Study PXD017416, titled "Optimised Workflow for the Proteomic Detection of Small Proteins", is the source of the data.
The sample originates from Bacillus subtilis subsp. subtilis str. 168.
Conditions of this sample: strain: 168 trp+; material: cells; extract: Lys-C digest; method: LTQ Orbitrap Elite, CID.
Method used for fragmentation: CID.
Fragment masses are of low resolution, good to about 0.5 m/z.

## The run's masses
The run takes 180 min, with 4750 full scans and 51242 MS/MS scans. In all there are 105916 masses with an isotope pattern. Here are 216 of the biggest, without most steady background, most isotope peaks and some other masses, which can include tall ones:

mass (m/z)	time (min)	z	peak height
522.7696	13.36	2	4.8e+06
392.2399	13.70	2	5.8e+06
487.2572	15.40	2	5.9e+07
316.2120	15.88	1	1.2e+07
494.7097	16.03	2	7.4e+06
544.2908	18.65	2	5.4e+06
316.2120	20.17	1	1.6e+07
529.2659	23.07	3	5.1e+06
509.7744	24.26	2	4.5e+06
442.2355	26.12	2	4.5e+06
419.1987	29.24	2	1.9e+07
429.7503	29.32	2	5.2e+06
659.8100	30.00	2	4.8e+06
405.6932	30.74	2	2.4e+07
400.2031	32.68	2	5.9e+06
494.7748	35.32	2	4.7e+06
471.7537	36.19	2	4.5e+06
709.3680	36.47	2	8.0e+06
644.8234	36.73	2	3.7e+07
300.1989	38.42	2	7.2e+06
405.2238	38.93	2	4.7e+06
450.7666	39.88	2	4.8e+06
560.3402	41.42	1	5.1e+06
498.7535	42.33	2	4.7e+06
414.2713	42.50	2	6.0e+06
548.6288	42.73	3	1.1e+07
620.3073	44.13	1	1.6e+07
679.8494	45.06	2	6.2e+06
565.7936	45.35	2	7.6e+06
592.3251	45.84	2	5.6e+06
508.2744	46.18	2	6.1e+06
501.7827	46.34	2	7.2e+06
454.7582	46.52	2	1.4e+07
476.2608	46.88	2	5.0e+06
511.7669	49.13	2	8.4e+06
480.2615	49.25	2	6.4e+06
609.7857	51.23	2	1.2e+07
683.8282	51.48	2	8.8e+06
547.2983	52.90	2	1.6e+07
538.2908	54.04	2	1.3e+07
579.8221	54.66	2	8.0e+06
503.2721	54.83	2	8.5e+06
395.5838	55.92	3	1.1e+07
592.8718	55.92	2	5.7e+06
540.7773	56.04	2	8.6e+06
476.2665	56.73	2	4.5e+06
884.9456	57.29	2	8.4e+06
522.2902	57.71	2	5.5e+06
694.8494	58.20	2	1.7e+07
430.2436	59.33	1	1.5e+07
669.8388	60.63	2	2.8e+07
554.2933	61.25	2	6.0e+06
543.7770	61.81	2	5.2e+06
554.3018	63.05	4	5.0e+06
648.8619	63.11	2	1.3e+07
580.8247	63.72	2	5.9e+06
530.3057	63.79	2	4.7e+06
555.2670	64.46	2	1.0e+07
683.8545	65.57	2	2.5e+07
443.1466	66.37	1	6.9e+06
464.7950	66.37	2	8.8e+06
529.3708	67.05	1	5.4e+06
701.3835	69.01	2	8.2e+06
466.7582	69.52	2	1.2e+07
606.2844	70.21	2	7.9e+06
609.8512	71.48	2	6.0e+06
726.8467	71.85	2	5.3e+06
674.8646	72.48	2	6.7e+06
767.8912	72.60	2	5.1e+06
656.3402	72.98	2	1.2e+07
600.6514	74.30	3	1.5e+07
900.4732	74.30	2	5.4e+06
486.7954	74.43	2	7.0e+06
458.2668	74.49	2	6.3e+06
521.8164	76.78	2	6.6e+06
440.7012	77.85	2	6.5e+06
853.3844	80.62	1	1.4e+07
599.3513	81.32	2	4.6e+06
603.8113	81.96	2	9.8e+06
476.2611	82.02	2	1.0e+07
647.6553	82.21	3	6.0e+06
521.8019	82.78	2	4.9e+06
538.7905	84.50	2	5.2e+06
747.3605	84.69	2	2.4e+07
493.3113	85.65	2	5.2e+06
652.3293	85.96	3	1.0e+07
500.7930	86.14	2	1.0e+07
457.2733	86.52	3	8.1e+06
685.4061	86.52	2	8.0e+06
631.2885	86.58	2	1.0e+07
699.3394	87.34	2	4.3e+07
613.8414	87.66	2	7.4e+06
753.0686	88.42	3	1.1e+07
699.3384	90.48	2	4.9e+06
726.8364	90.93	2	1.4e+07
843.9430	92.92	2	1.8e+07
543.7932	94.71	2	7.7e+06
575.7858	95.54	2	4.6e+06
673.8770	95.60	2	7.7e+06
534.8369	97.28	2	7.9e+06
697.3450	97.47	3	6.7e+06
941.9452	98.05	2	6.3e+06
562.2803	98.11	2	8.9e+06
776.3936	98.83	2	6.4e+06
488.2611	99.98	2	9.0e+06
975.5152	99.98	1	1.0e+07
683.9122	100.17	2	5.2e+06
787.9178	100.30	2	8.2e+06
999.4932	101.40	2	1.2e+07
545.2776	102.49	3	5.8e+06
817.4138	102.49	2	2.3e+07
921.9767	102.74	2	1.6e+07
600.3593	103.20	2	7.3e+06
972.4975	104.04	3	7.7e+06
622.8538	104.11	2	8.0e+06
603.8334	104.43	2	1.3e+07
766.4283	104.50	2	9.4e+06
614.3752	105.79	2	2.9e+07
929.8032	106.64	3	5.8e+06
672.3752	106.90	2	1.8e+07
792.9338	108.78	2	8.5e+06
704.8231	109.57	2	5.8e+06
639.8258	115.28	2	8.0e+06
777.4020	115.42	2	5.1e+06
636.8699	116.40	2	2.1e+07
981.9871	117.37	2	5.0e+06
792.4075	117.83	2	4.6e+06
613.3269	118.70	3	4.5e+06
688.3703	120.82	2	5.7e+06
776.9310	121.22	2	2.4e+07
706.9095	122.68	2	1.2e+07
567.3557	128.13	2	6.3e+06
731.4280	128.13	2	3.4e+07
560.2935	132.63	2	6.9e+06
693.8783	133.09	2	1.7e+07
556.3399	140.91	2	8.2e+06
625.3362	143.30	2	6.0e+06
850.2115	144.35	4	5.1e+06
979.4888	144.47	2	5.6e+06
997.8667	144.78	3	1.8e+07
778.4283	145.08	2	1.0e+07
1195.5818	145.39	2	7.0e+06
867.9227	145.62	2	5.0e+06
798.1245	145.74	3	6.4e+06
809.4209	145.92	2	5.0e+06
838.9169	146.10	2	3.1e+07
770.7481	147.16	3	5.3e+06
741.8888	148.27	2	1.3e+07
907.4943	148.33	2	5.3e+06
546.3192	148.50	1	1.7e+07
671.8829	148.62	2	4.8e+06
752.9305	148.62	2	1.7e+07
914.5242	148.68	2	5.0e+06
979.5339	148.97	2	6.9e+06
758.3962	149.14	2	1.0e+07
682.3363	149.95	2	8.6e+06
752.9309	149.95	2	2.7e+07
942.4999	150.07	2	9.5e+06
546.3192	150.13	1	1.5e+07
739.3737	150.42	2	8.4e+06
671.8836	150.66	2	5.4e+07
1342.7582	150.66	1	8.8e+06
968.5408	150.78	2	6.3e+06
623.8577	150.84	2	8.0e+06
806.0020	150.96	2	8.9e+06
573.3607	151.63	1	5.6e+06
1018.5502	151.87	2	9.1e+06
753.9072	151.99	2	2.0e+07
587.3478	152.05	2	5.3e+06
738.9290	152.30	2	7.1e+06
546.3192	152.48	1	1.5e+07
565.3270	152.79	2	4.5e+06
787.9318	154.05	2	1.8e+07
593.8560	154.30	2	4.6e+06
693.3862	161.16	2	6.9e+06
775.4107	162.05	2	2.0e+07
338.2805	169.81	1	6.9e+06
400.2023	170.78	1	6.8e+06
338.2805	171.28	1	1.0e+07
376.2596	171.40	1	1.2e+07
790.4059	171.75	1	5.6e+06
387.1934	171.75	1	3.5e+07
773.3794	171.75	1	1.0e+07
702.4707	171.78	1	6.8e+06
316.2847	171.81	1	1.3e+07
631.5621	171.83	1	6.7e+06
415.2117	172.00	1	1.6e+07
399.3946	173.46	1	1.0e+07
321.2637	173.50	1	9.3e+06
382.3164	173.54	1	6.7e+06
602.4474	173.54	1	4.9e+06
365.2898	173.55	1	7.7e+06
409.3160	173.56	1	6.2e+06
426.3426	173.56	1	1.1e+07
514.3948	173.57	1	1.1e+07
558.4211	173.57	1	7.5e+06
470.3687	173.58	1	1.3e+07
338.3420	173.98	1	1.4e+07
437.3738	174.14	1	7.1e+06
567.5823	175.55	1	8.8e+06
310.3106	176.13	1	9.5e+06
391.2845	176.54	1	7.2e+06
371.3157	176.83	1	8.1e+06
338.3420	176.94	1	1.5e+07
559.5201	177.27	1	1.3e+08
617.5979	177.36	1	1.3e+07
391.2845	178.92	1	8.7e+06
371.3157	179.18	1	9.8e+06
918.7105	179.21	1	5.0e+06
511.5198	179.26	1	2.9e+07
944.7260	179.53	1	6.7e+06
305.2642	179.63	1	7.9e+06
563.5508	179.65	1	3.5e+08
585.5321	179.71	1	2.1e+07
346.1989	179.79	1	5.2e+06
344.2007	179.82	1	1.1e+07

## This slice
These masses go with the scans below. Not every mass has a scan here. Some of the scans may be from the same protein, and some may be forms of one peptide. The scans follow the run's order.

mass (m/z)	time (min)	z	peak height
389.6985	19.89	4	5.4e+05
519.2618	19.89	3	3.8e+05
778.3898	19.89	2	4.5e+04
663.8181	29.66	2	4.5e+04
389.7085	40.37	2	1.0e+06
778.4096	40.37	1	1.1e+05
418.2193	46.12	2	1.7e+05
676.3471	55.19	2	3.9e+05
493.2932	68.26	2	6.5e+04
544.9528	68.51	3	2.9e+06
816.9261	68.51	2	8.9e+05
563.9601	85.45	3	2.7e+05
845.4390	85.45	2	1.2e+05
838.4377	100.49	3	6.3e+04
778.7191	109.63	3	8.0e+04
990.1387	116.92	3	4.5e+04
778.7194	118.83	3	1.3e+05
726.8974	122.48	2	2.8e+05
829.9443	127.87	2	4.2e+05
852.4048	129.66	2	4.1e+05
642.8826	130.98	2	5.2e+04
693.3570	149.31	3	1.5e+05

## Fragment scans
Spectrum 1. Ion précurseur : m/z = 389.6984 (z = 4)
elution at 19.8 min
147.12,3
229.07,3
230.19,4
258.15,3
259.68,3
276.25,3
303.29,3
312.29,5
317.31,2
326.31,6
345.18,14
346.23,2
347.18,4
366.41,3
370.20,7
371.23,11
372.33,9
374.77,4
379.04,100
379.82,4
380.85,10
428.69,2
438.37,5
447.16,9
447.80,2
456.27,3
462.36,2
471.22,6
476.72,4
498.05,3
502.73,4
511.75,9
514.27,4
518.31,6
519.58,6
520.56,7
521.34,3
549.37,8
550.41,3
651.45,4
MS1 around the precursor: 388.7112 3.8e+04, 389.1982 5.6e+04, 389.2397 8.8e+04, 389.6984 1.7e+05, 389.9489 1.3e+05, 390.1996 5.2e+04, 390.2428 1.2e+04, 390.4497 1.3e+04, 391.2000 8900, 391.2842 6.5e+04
Top hit: [+43.0058]-TKDERVEHLEEK
Confidence: 40%
Next best: TK[+43.0058]DERVEHLEEK (confidence 5%)
The fragments leave the site open.
Protein: Acetoin:2,6-dichlorophenolindophenol oxidoreductase subunit alpha (acoA, O31404), if the peptide is right
Annotated peaks (best match): 147.12 = y1; 276.25 = y2; 370.20 = b3-H2O; 371.23 = b3-NH3; 518.31 = y4

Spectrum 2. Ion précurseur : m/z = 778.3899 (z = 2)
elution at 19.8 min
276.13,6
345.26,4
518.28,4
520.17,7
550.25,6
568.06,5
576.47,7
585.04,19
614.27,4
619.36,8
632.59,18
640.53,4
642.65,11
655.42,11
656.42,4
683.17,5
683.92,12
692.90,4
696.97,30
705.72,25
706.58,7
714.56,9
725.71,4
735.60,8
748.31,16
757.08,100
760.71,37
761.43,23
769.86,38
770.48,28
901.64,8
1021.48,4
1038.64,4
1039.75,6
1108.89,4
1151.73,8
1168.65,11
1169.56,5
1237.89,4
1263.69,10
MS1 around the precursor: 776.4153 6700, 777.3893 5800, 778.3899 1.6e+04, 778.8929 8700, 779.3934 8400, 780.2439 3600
Top hit: [+43.0058]-TKDERVEHLEEK
Confidence: 85%
Protein: Acetoin:2,6-dichlorophenolindophenol oxidoreductase subunit alpha (acoA, O31404)
Annotated peaks: 276.13 = y2; 518.28 = y4; 585.04 = y9(2+); 642.65 = y10(2+); 655.42 = y5 or b5-H2O; 705.72 = b11(2+); 769.86 = prec-H2O(2+); 901.64 = b7; 1038.64 = b8; 1039.75 = y8; 1168.65 = y9; 1169.56 = y9 M+1; 1263.69 = b10-NH3

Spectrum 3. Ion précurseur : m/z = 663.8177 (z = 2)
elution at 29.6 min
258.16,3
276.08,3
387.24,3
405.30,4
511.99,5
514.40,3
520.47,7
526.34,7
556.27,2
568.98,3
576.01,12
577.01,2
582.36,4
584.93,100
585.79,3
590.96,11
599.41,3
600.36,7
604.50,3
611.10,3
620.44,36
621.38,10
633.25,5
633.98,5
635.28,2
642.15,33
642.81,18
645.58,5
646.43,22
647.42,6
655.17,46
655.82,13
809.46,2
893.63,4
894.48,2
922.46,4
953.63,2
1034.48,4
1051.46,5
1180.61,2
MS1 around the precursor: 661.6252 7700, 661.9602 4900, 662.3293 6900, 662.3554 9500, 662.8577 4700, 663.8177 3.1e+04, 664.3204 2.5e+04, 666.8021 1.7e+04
Against scan 2, the neutral mass is about 229.14 Da lighter. The peaks in common include that scan's y2 and y9(2+). Shifted by that mass, divided by the ion's charge: scan 2's b8 to 809.46 (b6 here), b11(2+) to 590.96 (b9(2+) here).
Top hit: [+43.0058]-DERVEHLEEK
Confidence: 75%
Protein: Acetoin:2,6-dichlorophenolindophenol oxidoreductase subunit alpha (acoA, O31404), if the peptide is right
Annotated peaks: 258.16 = y2-H2O; 276.08 = y2; 387.24 = y3-H2O; 405.30 = y3; 520.47 = y8(2+); 526.34 = b4-NH3; 576.01 = y9-H2O(2+); 584.93 = y9(2+); 590.96 = b9(2+); 809.46 = b6; 922.46 = b7; 1034.48 = b8-NH3; 1051.46 = b8; 1180.61 = b9

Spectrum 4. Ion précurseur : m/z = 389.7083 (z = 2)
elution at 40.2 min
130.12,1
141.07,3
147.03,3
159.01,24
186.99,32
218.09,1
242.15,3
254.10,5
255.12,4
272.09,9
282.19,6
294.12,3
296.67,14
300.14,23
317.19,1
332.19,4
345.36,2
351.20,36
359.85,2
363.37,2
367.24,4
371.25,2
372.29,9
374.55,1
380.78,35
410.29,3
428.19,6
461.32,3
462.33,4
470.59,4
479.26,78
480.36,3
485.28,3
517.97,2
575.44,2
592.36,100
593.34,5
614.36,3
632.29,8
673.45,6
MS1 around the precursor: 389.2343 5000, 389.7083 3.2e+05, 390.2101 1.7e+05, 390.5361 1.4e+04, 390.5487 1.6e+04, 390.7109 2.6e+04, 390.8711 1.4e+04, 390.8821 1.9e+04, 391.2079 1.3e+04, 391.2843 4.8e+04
Top hit: DAIQGFK
Confidence: 99%
Protein: Acetoin:2,6-dichlorophenolindophenol oxidoreductase subunit alpha (acoA, O31404)
Annotated peaks: 147.03 = y1; 159.01 = a2; 186.99 = b2; 272.09 = a3; 282.19 = b3-H2O; 294.12 = y2; 296.67 = y5(2+); 300.14 = b3; 332.19 = y6(2+); 351.20 = y3; 380.78 = prec-H2O(2+); 410.29 = b4-H2O; 428.19 = b4; 479.26 = y4; 480.36 = y4 M+1; 485.28 = b5; 592.36 = y5; 593.34 = y5 M+1; 614.36 = b6-H2O; 632.29 = b6

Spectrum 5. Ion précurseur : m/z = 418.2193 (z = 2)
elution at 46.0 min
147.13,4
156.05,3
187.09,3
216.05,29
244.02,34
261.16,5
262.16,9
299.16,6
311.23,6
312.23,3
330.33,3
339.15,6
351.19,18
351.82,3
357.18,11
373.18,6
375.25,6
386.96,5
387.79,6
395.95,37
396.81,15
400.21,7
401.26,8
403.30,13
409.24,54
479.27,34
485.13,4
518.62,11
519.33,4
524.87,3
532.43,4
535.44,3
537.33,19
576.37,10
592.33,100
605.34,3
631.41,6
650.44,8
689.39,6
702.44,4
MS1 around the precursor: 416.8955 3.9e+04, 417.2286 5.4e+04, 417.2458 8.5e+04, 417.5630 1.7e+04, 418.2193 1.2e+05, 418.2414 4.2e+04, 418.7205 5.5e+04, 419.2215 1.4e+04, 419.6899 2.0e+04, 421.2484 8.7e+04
Top hit: [+57.0215]-DAIQGFK
Confidence: 45%
Protein: Acetoin:2,6-dichlorophenolindophenol oxidoreductase subunit alpha (acoA, O31404), if the peptide is right
Annotated peaks: 147.13 = y1; 216.05 = a2; 244.02 = b2; 339.15 = b3-H2O; 351.19 = y3; 357.18 = b3; 409.24 = prec-H2O(2+); 479.27 = y4; 485.13 = b4; 592.33 = y5; 689.39 = b6

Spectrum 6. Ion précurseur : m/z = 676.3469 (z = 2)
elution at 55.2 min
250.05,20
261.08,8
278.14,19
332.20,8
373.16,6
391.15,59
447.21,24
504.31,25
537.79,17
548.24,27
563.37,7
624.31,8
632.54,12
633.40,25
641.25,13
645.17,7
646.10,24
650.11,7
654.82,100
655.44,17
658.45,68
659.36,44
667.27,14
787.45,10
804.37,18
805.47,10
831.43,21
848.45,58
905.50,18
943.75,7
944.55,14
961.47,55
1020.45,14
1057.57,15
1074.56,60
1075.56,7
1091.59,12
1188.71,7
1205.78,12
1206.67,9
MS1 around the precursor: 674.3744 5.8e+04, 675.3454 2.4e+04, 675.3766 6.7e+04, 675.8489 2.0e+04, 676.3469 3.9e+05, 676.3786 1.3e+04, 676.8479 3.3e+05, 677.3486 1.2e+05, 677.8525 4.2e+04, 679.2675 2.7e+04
Top hit: NYLLK[+43.0058]ETDANK
Confidence: 85%
Protein: Acetoin:2,6-dichlorophenolindophenol oxidoreductase subunit alpha (acoA, O31404)
Annotated peaks: 250.05 = a2; 278.14 = b2; 332.20 = y3; 373.16 = b3-H2O; 391.15 = b3; 447.21 = y4; 504.31 = b4; 548.24 = y5; 667.27 = prec-H2O(2+); 787.45 = b6-NH3; 804.37 = b6; 805.47 = b6 M+1; 831.43 = y7-NH3; 848.45 = y7; 905.50 = b7; 944.55 = y8-NH3; 961.47 = y8; 1020.45 = b8; 1057.57 = y9-NH3; 1074.56 = y9; 1075.56 = y9 M+1; 1091.59 = b9; 1188.71 = b10-NH3

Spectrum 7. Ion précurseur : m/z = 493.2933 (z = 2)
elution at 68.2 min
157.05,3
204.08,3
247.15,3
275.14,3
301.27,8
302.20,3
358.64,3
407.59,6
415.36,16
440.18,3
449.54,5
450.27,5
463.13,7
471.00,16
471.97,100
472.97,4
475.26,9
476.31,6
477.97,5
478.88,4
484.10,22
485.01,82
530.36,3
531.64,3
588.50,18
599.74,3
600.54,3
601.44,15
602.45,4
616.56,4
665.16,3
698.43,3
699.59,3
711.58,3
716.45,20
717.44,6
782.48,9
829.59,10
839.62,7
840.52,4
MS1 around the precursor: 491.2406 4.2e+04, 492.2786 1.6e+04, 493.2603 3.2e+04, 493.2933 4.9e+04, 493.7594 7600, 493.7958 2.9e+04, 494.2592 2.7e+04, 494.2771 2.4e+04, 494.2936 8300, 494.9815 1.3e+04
Top hit: [+43.0058]-LLDARVAGK
Confidence: 85%
Protein: Adenine deaminase (adeC, P39761)
Annotated peaks: 157.05 = b1; 204.08 = y2; 275.14 = y3; 301.27 = y6(2+); 415.36 = y8(2+); 484.10 = prec-H2O(2+); 530.36 = y5; 601.44 = y6; 602.45 = y6 M+1; 698.43 = y7-H2O; 711.58 = b6; 716.45 = y7; 717.44 = y7 M+1; 782.48 = b7; 829.59 = y8; 839.62 = b8; 840.52 = b8 M+1

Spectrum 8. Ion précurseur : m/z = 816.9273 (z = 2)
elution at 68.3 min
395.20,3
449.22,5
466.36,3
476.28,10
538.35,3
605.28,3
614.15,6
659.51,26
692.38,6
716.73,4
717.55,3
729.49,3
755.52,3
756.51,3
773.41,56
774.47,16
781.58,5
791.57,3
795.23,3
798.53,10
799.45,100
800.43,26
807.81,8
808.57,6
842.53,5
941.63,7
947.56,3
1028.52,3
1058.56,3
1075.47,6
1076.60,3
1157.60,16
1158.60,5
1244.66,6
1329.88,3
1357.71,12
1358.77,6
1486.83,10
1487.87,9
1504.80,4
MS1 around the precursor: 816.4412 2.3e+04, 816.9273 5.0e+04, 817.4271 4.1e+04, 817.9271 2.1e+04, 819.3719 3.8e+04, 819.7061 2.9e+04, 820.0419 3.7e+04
Top hit: LSDIEQRVSESIEK
Confidence: 99%
Protein: Acetoin:2,6-dichlorophenolindophenol oxidoreductase subunit alpha (acoA, O31404)
Annotated peaks: 476.28 = y4; 538.35 = y9(2+); 605.28 = y5; 659.51 = y11(2+); 692.38 = y6; 773.41 = y7-H2O; 774.47 = y7-H2O M+1; 791.57 = y7; 807.81 = prec-H2O(2+); 842.53 = b7; 941.63 = b8; 947.56 = y8; 1028.52 = b9; 1058.56 = y9-NH3; 1075.47 = y9; 1076.60 = y9 M+1; 1157.60 = b10; 1158.60 = b10 M+1; 1244.66 = b11; 1357.71 = b12; 1358.77 = b12 M+1; 1486.83 = b13; 1487.87 = b13 M+1

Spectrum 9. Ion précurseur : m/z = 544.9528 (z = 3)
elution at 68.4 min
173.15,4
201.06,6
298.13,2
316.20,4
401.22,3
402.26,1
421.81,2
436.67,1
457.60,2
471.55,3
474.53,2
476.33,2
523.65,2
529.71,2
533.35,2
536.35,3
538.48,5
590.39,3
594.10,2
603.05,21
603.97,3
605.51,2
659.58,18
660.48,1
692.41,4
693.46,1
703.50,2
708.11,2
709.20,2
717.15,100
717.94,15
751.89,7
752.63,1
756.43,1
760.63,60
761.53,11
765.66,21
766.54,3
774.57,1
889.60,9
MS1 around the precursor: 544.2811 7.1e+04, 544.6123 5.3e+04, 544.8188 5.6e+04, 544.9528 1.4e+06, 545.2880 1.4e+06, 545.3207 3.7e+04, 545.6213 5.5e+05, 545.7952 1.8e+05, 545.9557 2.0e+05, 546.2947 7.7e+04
The same neutral mass as scan 8, in a different charge state and at about the same time. The peaks in common include that scan's y4, y6, y9(2+) and y11(2+).
Top hit: LSDIEQRVSESIEK
Confidence: 99%
Protein: Acetoin:2,6-dichlorophenolindophenol oxidoreductase subunit alpha (acoA, O31404)
Annotated peaks: 173.15 = a2; 201.06 = b2; 316.20 = b3; 471.55 = b8(2+); 476.33 = y4; 538.48 = y9(2+); 603.05 = y10(2+); 659.58 = y11(2+); 692.41 = y6; 693.46 = y6 M+1; 717.15 = y12(2+); 760.63 = y13(2+)

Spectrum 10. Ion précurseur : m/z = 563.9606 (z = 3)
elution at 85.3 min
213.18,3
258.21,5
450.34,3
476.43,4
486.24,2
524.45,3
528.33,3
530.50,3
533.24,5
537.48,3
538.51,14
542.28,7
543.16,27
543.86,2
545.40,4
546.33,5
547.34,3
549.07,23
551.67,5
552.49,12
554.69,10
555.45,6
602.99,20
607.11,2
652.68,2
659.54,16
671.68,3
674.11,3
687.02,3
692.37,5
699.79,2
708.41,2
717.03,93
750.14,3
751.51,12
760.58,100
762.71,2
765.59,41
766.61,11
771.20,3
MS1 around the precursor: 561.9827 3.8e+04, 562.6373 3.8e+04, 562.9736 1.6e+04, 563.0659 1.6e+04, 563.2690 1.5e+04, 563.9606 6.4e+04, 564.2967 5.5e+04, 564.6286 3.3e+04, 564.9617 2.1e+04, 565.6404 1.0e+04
Relative to scan 8, this peptide measures about 57.02 Da heavier. The peaks in common include that scan's y4, y6, y9(2+) and y11(2+).
Top hit: [+57.0215]-LSDIEQRVSESIEK
Confidence: 80%
Protein: Acetoin:2,6-dichlorophenolindophenol oxidoreductase subunit alpha (acoA, O31404), if the peptide is right
Annotated peaks: 450.34 = b7(2+); 476.43 = y4; 486.24 = b4; 538.51 = y9(2+); 543.16 = b9(2+); 602.99 = y10(2+); 659.54 = y11(2+); 692.37 = y6; 717.03 = y12(2+); 751.51 = y13-H2O(2+); 760.58 = y13(2+)

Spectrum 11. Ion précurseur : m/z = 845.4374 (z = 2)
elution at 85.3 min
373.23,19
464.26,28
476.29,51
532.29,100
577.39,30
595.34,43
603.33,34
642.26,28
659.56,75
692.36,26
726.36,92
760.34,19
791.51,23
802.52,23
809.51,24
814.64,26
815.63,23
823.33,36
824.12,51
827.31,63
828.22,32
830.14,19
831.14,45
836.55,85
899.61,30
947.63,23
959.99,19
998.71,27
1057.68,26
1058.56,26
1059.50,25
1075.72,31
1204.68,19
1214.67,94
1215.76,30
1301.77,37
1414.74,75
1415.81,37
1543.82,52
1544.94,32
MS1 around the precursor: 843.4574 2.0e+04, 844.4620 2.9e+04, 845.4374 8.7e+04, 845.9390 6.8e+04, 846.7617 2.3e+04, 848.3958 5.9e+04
Relative to scan 8, the neutral mass is about 57.02 Da heavier. Recurring here: that scan's y4, y6, y7, y8, y9 and y11(2+). Moved by the same mass: that scan's b7 to 899.61, b8 to 998.71, b10 to 1214.67, b11 to 1301.77, b12 to 1414.74.
Top hit: [+57.0215]-LSDIEQRVSESIEK
Confidence: 85%
Protein: Acetoin:2,6-dichlorophenolindophenol oxidoreductase subunit alpha (acoA, O31404)
Annotated peaks: 373.23 = b3; 476.29 = y4; 659.56 = y11(2+); 692.36 = y6; 726.36 = b6-NH3; 760.34 = y13(2+); 791.51 = y7; 836.55 = prec-H2O(2+); 899.61 = b7; 947.63 = y8; 998.71 = b8; 1057.68 = y9-H2O or a9; 1075.72 = y9; 1204.68 = y10; 1214.67 = b10; 1215.76 = b10 M+1; 1301.77 = b11; 1414.74 = b12; 1415.81 = b12 M+1; 1543.82 = b13; 1544.94 = b13 M+1

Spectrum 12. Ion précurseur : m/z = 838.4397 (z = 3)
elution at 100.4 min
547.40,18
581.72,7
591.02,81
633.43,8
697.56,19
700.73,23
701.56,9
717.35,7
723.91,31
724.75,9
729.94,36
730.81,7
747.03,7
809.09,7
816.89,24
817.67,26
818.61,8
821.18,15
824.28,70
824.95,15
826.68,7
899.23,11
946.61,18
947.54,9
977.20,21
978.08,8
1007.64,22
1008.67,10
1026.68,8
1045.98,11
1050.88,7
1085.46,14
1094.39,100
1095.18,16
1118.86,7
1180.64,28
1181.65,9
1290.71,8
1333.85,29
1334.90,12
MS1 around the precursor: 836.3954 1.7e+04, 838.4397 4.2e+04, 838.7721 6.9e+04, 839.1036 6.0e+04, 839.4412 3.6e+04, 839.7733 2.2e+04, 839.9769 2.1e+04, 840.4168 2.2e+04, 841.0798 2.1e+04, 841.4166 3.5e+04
Top hit: [+43.0058]-AVLPHGVTTVVTDPHEIANVSGEK
Confidence: 35%
Protein: Adenine deaminase (adeC, P39761), if the peptide is right
Annotated peaks: 591.02 = y11(2+); 633.43 = y6; 697.56 = y20(3+); 717.35 = b7; 729.94 = y21(3+); 747.03 = b22(3+); 817.67 = y8; 899.23 = y17(2+); 946.61 = y9; 947.54 = y9 M+1; 977.20 = y19(2+); 1045.98 = y20(2+); 1094.39 = y21(2+); 1180.64 = y11; 1181.65 = y11 M+1; 1333.85 = b13; 1334.90 = b13 M+1

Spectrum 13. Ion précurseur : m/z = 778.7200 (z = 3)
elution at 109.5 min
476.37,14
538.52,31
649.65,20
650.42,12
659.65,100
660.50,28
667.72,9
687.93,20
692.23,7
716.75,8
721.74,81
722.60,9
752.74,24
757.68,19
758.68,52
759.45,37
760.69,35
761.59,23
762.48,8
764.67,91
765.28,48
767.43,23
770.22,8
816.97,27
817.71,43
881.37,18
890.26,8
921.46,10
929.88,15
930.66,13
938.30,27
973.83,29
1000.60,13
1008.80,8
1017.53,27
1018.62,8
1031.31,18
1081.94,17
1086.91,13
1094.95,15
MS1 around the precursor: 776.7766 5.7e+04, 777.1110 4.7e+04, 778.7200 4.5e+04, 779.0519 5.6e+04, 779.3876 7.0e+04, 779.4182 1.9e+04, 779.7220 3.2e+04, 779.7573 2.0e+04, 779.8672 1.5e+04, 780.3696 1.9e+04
Compared with scan 11, this peptide measures about 644.28 Da heavier. Shared peaks include that scan's y4, y6 and y11(2+). Shifted by that mass: scan 11's b3 to 1017.53 (b9 here).
Top hit: [+43.0058]-ETDANKLSDIEQRVSESIEK
Confidence: 80%
Protein: Acetoin:2,6-dichlorophenolindophenol oxidoreductase subunit alpha (acoA, O31404), if the peptide is right
Annotated peaks: 476.37 = y4; 538.52 = y9(2+); 649.65 = y17(3+) or b17(3+); 659.65 = y11(2+); 687.93 = y18(3+); 692.23 = y6; 716.75 = y12(2+); 721.74 = y19(3+); 816.97 = y14(2+); 881.37 = y15(2+); 929.88 = b16(2+); 938.30 = y16(2+); 973.83 = y17(2+) or b17(2+); 1017.53 = b9; 1018.62 = b9 M+1; 1031.31 = y18(2+); 1081.94 = y19(2+); 1094.95 = b19(2+)

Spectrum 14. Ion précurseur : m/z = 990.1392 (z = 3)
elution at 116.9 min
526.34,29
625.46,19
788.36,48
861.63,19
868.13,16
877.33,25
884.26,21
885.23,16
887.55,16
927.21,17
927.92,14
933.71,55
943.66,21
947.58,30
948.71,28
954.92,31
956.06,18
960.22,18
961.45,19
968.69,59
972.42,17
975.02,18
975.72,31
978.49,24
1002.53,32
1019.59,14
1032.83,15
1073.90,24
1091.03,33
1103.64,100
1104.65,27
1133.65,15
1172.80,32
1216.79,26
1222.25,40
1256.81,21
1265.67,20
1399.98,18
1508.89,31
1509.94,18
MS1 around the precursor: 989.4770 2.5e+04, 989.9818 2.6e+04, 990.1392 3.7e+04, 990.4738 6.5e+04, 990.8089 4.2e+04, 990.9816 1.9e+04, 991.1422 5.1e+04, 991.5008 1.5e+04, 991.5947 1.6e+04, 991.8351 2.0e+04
Top hit: AVSFSEDSPYPKDSELLTDVYVSYEK
Confidence: 90%
Protein: Acetoin:2,6-dichlorophenolindophenol oxidoreductase subunit alpha (acoA, O31404)
Annotated peaks: 526.34 = y4; 625.46 = y5; 788.36 = y6; 868.13 = b16-H2O(2+); 877.33 = b16(2+); 887.55 = y7; 933.71 = b17(2+); 943.66 = y16(2+); 975.02 = b18-H2O(2+); 1002.53 = y8; 1073.90 = y18(2+); 1091.03 = b20(2+); 1103.64 = y9; 1104.65 = y9 M+1; 1172.80 = b21(2+); 1216.79 = y10; 1222.25 = b22(2+); 1256.81 = b23-H2O(2+); 1265.67 = b23(2+); 1399.98 = y24(2+)

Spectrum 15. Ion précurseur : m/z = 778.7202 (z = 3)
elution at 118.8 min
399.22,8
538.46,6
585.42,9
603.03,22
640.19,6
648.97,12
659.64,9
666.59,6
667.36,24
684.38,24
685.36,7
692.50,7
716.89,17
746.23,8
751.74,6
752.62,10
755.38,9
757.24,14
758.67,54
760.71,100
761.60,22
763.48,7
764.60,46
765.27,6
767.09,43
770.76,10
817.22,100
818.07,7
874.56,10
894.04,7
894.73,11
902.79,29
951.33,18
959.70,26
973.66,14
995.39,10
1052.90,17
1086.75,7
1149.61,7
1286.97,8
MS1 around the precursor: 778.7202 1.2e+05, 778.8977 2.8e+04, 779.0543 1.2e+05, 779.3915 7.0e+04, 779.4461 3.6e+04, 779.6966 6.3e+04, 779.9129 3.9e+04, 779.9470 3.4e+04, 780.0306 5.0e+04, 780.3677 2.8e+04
Compared with scan 11, the neutral mass is about 644.28 Da heavier. Shared peaks include that scan's y6, y11(2+) and y13(2+).
Top hit: ETDANK[+43.0058]LSDIEQRVSESIEK
Confidence: 85%
Protein: Acetoin:2,6-dichlorophenolindophenol oxidoreductase subunit alpha (acoA, O31404)
Annotated peaks: 399.22 = b4-H2O or b7-H2O(2+); 538.46 = y9(2+); 603.03 = y10(2+); 640.19 = y16(3+); 659.64 = y11(2+); 684.38 = b6-H2O; 692.50 = y6; 716.89 = y12(2+); 760.71 = y13(2+); 763.48 = b13-H2O(2+); 817.22 = y14(2+); 902.79 = y15(2+); 959.70 = y16(2+); 973.66 = b17(2+); 995.39 = y17(2+); 1052.90 = y18(2+)

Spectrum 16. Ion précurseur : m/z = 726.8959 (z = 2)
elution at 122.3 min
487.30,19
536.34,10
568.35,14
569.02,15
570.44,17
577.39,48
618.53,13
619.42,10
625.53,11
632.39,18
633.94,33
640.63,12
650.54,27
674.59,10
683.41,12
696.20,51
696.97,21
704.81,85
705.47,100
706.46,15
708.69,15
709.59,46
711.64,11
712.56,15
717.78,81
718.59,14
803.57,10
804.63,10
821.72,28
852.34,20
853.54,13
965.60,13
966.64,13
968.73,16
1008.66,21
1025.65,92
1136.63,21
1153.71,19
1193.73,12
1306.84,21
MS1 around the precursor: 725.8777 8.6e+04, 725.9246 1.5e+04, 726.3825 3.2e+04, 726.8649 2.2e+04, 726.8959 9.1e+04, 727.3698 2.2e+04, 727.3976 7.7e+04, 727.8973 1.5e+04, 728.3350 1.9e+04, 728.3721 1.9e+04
Compared with scan 4, this peptide measures about 674.38 Da heavier. Shared peaks include scan 4's b6. Shifted by that mass, divided by the ion's charge: that scan's y1 to 821.72 (y6 here), y2 to 968.73 (y7 here), y3 to 1025.65 (y8 here), y4 to 1153.71 (y9 here), y5(2+) to 633.94 (y10(2+) here).
Top hit: DAIQGFK[+43.0058]NYLLK
Confidence: 90%
Protein: Acetoin:2,6-dichlorophenolindophenol oxidoreductase subunit alpha (acoA, O31404)
Annotated peaks: 536.34 = y4; 577.39 = y9(2+); 632.39 = b6; 633.94 = y10(2+); 650.54 = y5; 717.78 = prec-H2O(2+); 803.57 = b7; 821.72 = y6; 968.73 = y7; 1008.66 = y8-NH3; 1025.65 = y8; 1153.71 = y9; 1193.73 = b10; 1306.84 = b11

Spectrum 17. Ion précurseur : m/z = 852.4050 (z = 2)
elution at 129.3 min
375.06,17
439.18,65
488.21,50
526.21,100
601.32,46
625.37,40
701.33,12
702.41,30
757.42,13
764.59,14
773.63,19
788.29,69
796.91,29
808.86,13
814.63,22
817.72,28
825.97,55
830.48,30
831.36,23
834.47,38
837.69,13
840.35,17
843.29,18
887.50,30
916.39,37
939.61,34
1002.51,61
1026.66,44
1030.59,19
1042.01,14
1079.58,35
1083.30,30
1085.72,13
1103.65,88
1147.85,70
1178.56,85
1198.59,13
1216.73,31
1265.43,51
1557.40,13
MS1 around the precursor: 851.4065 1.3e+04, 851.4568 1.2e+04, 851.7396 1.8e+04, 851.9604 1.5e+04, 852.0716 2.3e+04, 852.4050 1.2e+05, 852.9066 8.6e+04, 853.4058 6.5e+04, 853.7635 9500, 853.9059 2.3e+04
Against scan 14, this peptide measures about 1264.60 Da lighter. The peaks in common include scan 14's y4, y5, y6, y7, y8, y9 and y10.
Top hit: [+43.0058]-DSELLTDVYVSYEK
Confidence: 90%
Protein: Acetoin:2,6-dichlorophenolindophenol oxidoreductase subunit alpha (acoA, O31404)
Annotated peaks: 375.06 = b3; 439.18 = y3; 488.21 = b4; 526.21 = y4; 601.32 = b5; 625.37 = y5; 702.41 = b6; 764.59 = y13-H2O(2+); 773.63 = y13(2+); 788.29 = y6; 843.29 = prec-H2O(2+); 887.50 = y7; 916.39 = b8; 1002.51 = y8; 1079.58 = b9; 1103.65 = y9; 1178.56 = b10; 1198.59 = y10-H2O; 1216.73 = y10; 1265.43 = b11

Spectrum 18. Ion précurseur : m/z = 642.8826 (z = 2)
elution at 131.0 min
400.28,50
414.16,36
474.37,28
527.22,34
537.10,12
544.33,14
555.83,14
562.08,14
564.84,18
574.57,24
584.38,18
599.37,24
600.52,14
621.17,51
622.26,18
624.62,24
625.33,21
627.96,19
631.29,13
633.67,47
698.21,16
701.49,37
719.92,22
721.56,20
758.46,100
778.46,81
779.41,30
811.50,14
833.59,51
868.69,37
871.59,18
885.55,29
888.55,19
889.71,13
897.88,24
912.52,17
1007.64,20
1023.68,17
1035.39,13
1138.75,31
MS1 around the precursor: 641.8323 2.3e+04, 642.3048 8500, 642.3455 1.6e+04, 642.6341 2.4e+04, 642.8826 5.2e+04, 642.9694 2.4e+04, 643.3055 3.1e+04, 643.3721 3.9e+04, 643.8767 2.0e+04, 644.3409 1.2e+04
Top hit: [+43.0058]-LQEIGGGLTIIK
Confidence: 90%
Protein: Adenine deaminase (adeC, P39761)
Annotated peaks: 414.16 = b3; 474.37 = y4; 527.22 = b4; 564.84 = y11(2+); 584.38 = b5; 633.67 = prec-H2O(2+); 698.21 = b7; 701.49 = y7; 758.46 = y8; 811.50 = b8; 871.59 = y9; 912.52 = b9; 1007.64 = b10-H2O; 1138.75 = b11

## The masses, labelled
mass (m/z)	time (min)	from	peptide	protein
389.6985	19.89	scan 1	[+43.0058]-TKDERVEHLEEK (only a guess)	acoA, if the peptide is right
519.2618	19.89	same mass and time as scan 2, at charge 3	[+43.0058]-TKDERVEHLEEK	acoA
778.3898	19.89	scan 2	[+43.0058]-TKDERVEHLEEK	acoA
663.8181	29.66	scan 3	[+43.0058]-DERVEHLEEK (uncertain)	acoA, if the peptide is right
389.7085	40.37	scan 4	DAIQGFK	acoA
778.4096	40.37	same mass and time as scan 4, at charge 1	DAIQGFK	acoA
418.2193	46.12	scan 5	[+57.0215]-DAIQGFK (only a guess)	acoA, if the peptide is right
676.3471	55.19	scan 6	NYLLK[+43.0058]ETDANK	acoA
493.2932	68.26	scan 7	[+43.0058]-LLDARVAGK	adeC
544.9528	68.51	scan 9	LSDIEQRVSESIEK	acoA
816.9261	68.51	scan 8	LSDIEQRVSESIEK	acoA
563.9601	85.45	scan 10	[+57.0215]-LSDIEQRVSESIEK (uncertain)	acoA, if the peptide is right
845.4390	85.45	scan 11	[+57.0215]-LSDIEQRVSESIEK	acoA
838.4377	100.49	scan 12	[+43.0058]-AVLPHGVTTVVTDPHEIANVSGEK (only a guess)	adeC, if the peptide is right
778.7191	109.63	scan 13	[+43.0058]-ETDANKLSDIEQRVSESIEK (uncertain)	acoA, if the peptide is right
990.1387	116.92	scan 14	AVSFSEDSPYPKDSELLTDVYVSYEK	acoA
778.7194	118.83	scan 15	ETDANK[+43.0058]LSDIEQRVSESIEK	acoA
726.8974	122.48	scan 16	DAIQGFK[+43.0058]NYLLK	acoA
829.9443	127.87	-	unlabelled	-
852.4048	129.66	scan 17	[+43.0058]-DSELLTDVYVSYEK	acoA
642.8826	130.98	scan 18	[+43.0058]-LQEIGGGLTIIK	adeC
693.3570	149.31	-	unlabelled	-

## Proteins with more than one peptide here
- Scans 2, 4, 6, 8, 9, 11, 14, 15, 16 and 17: 8 peptides of Acetoin:2,6-dichlorophenolindophenol oxidoreductase subunit alpha (acoA, O31404). These scans cover residues 261-330 of its 333 residues. Scans 1, 3, 5, 10 and 13 may belong here too.
- Scans 7 and 18: 2 peptides of Adenine deaminase (adeC, P39761). These scans cover residues 187-195 and 486-497 of its 577 residues. Scan 12 may belong here too.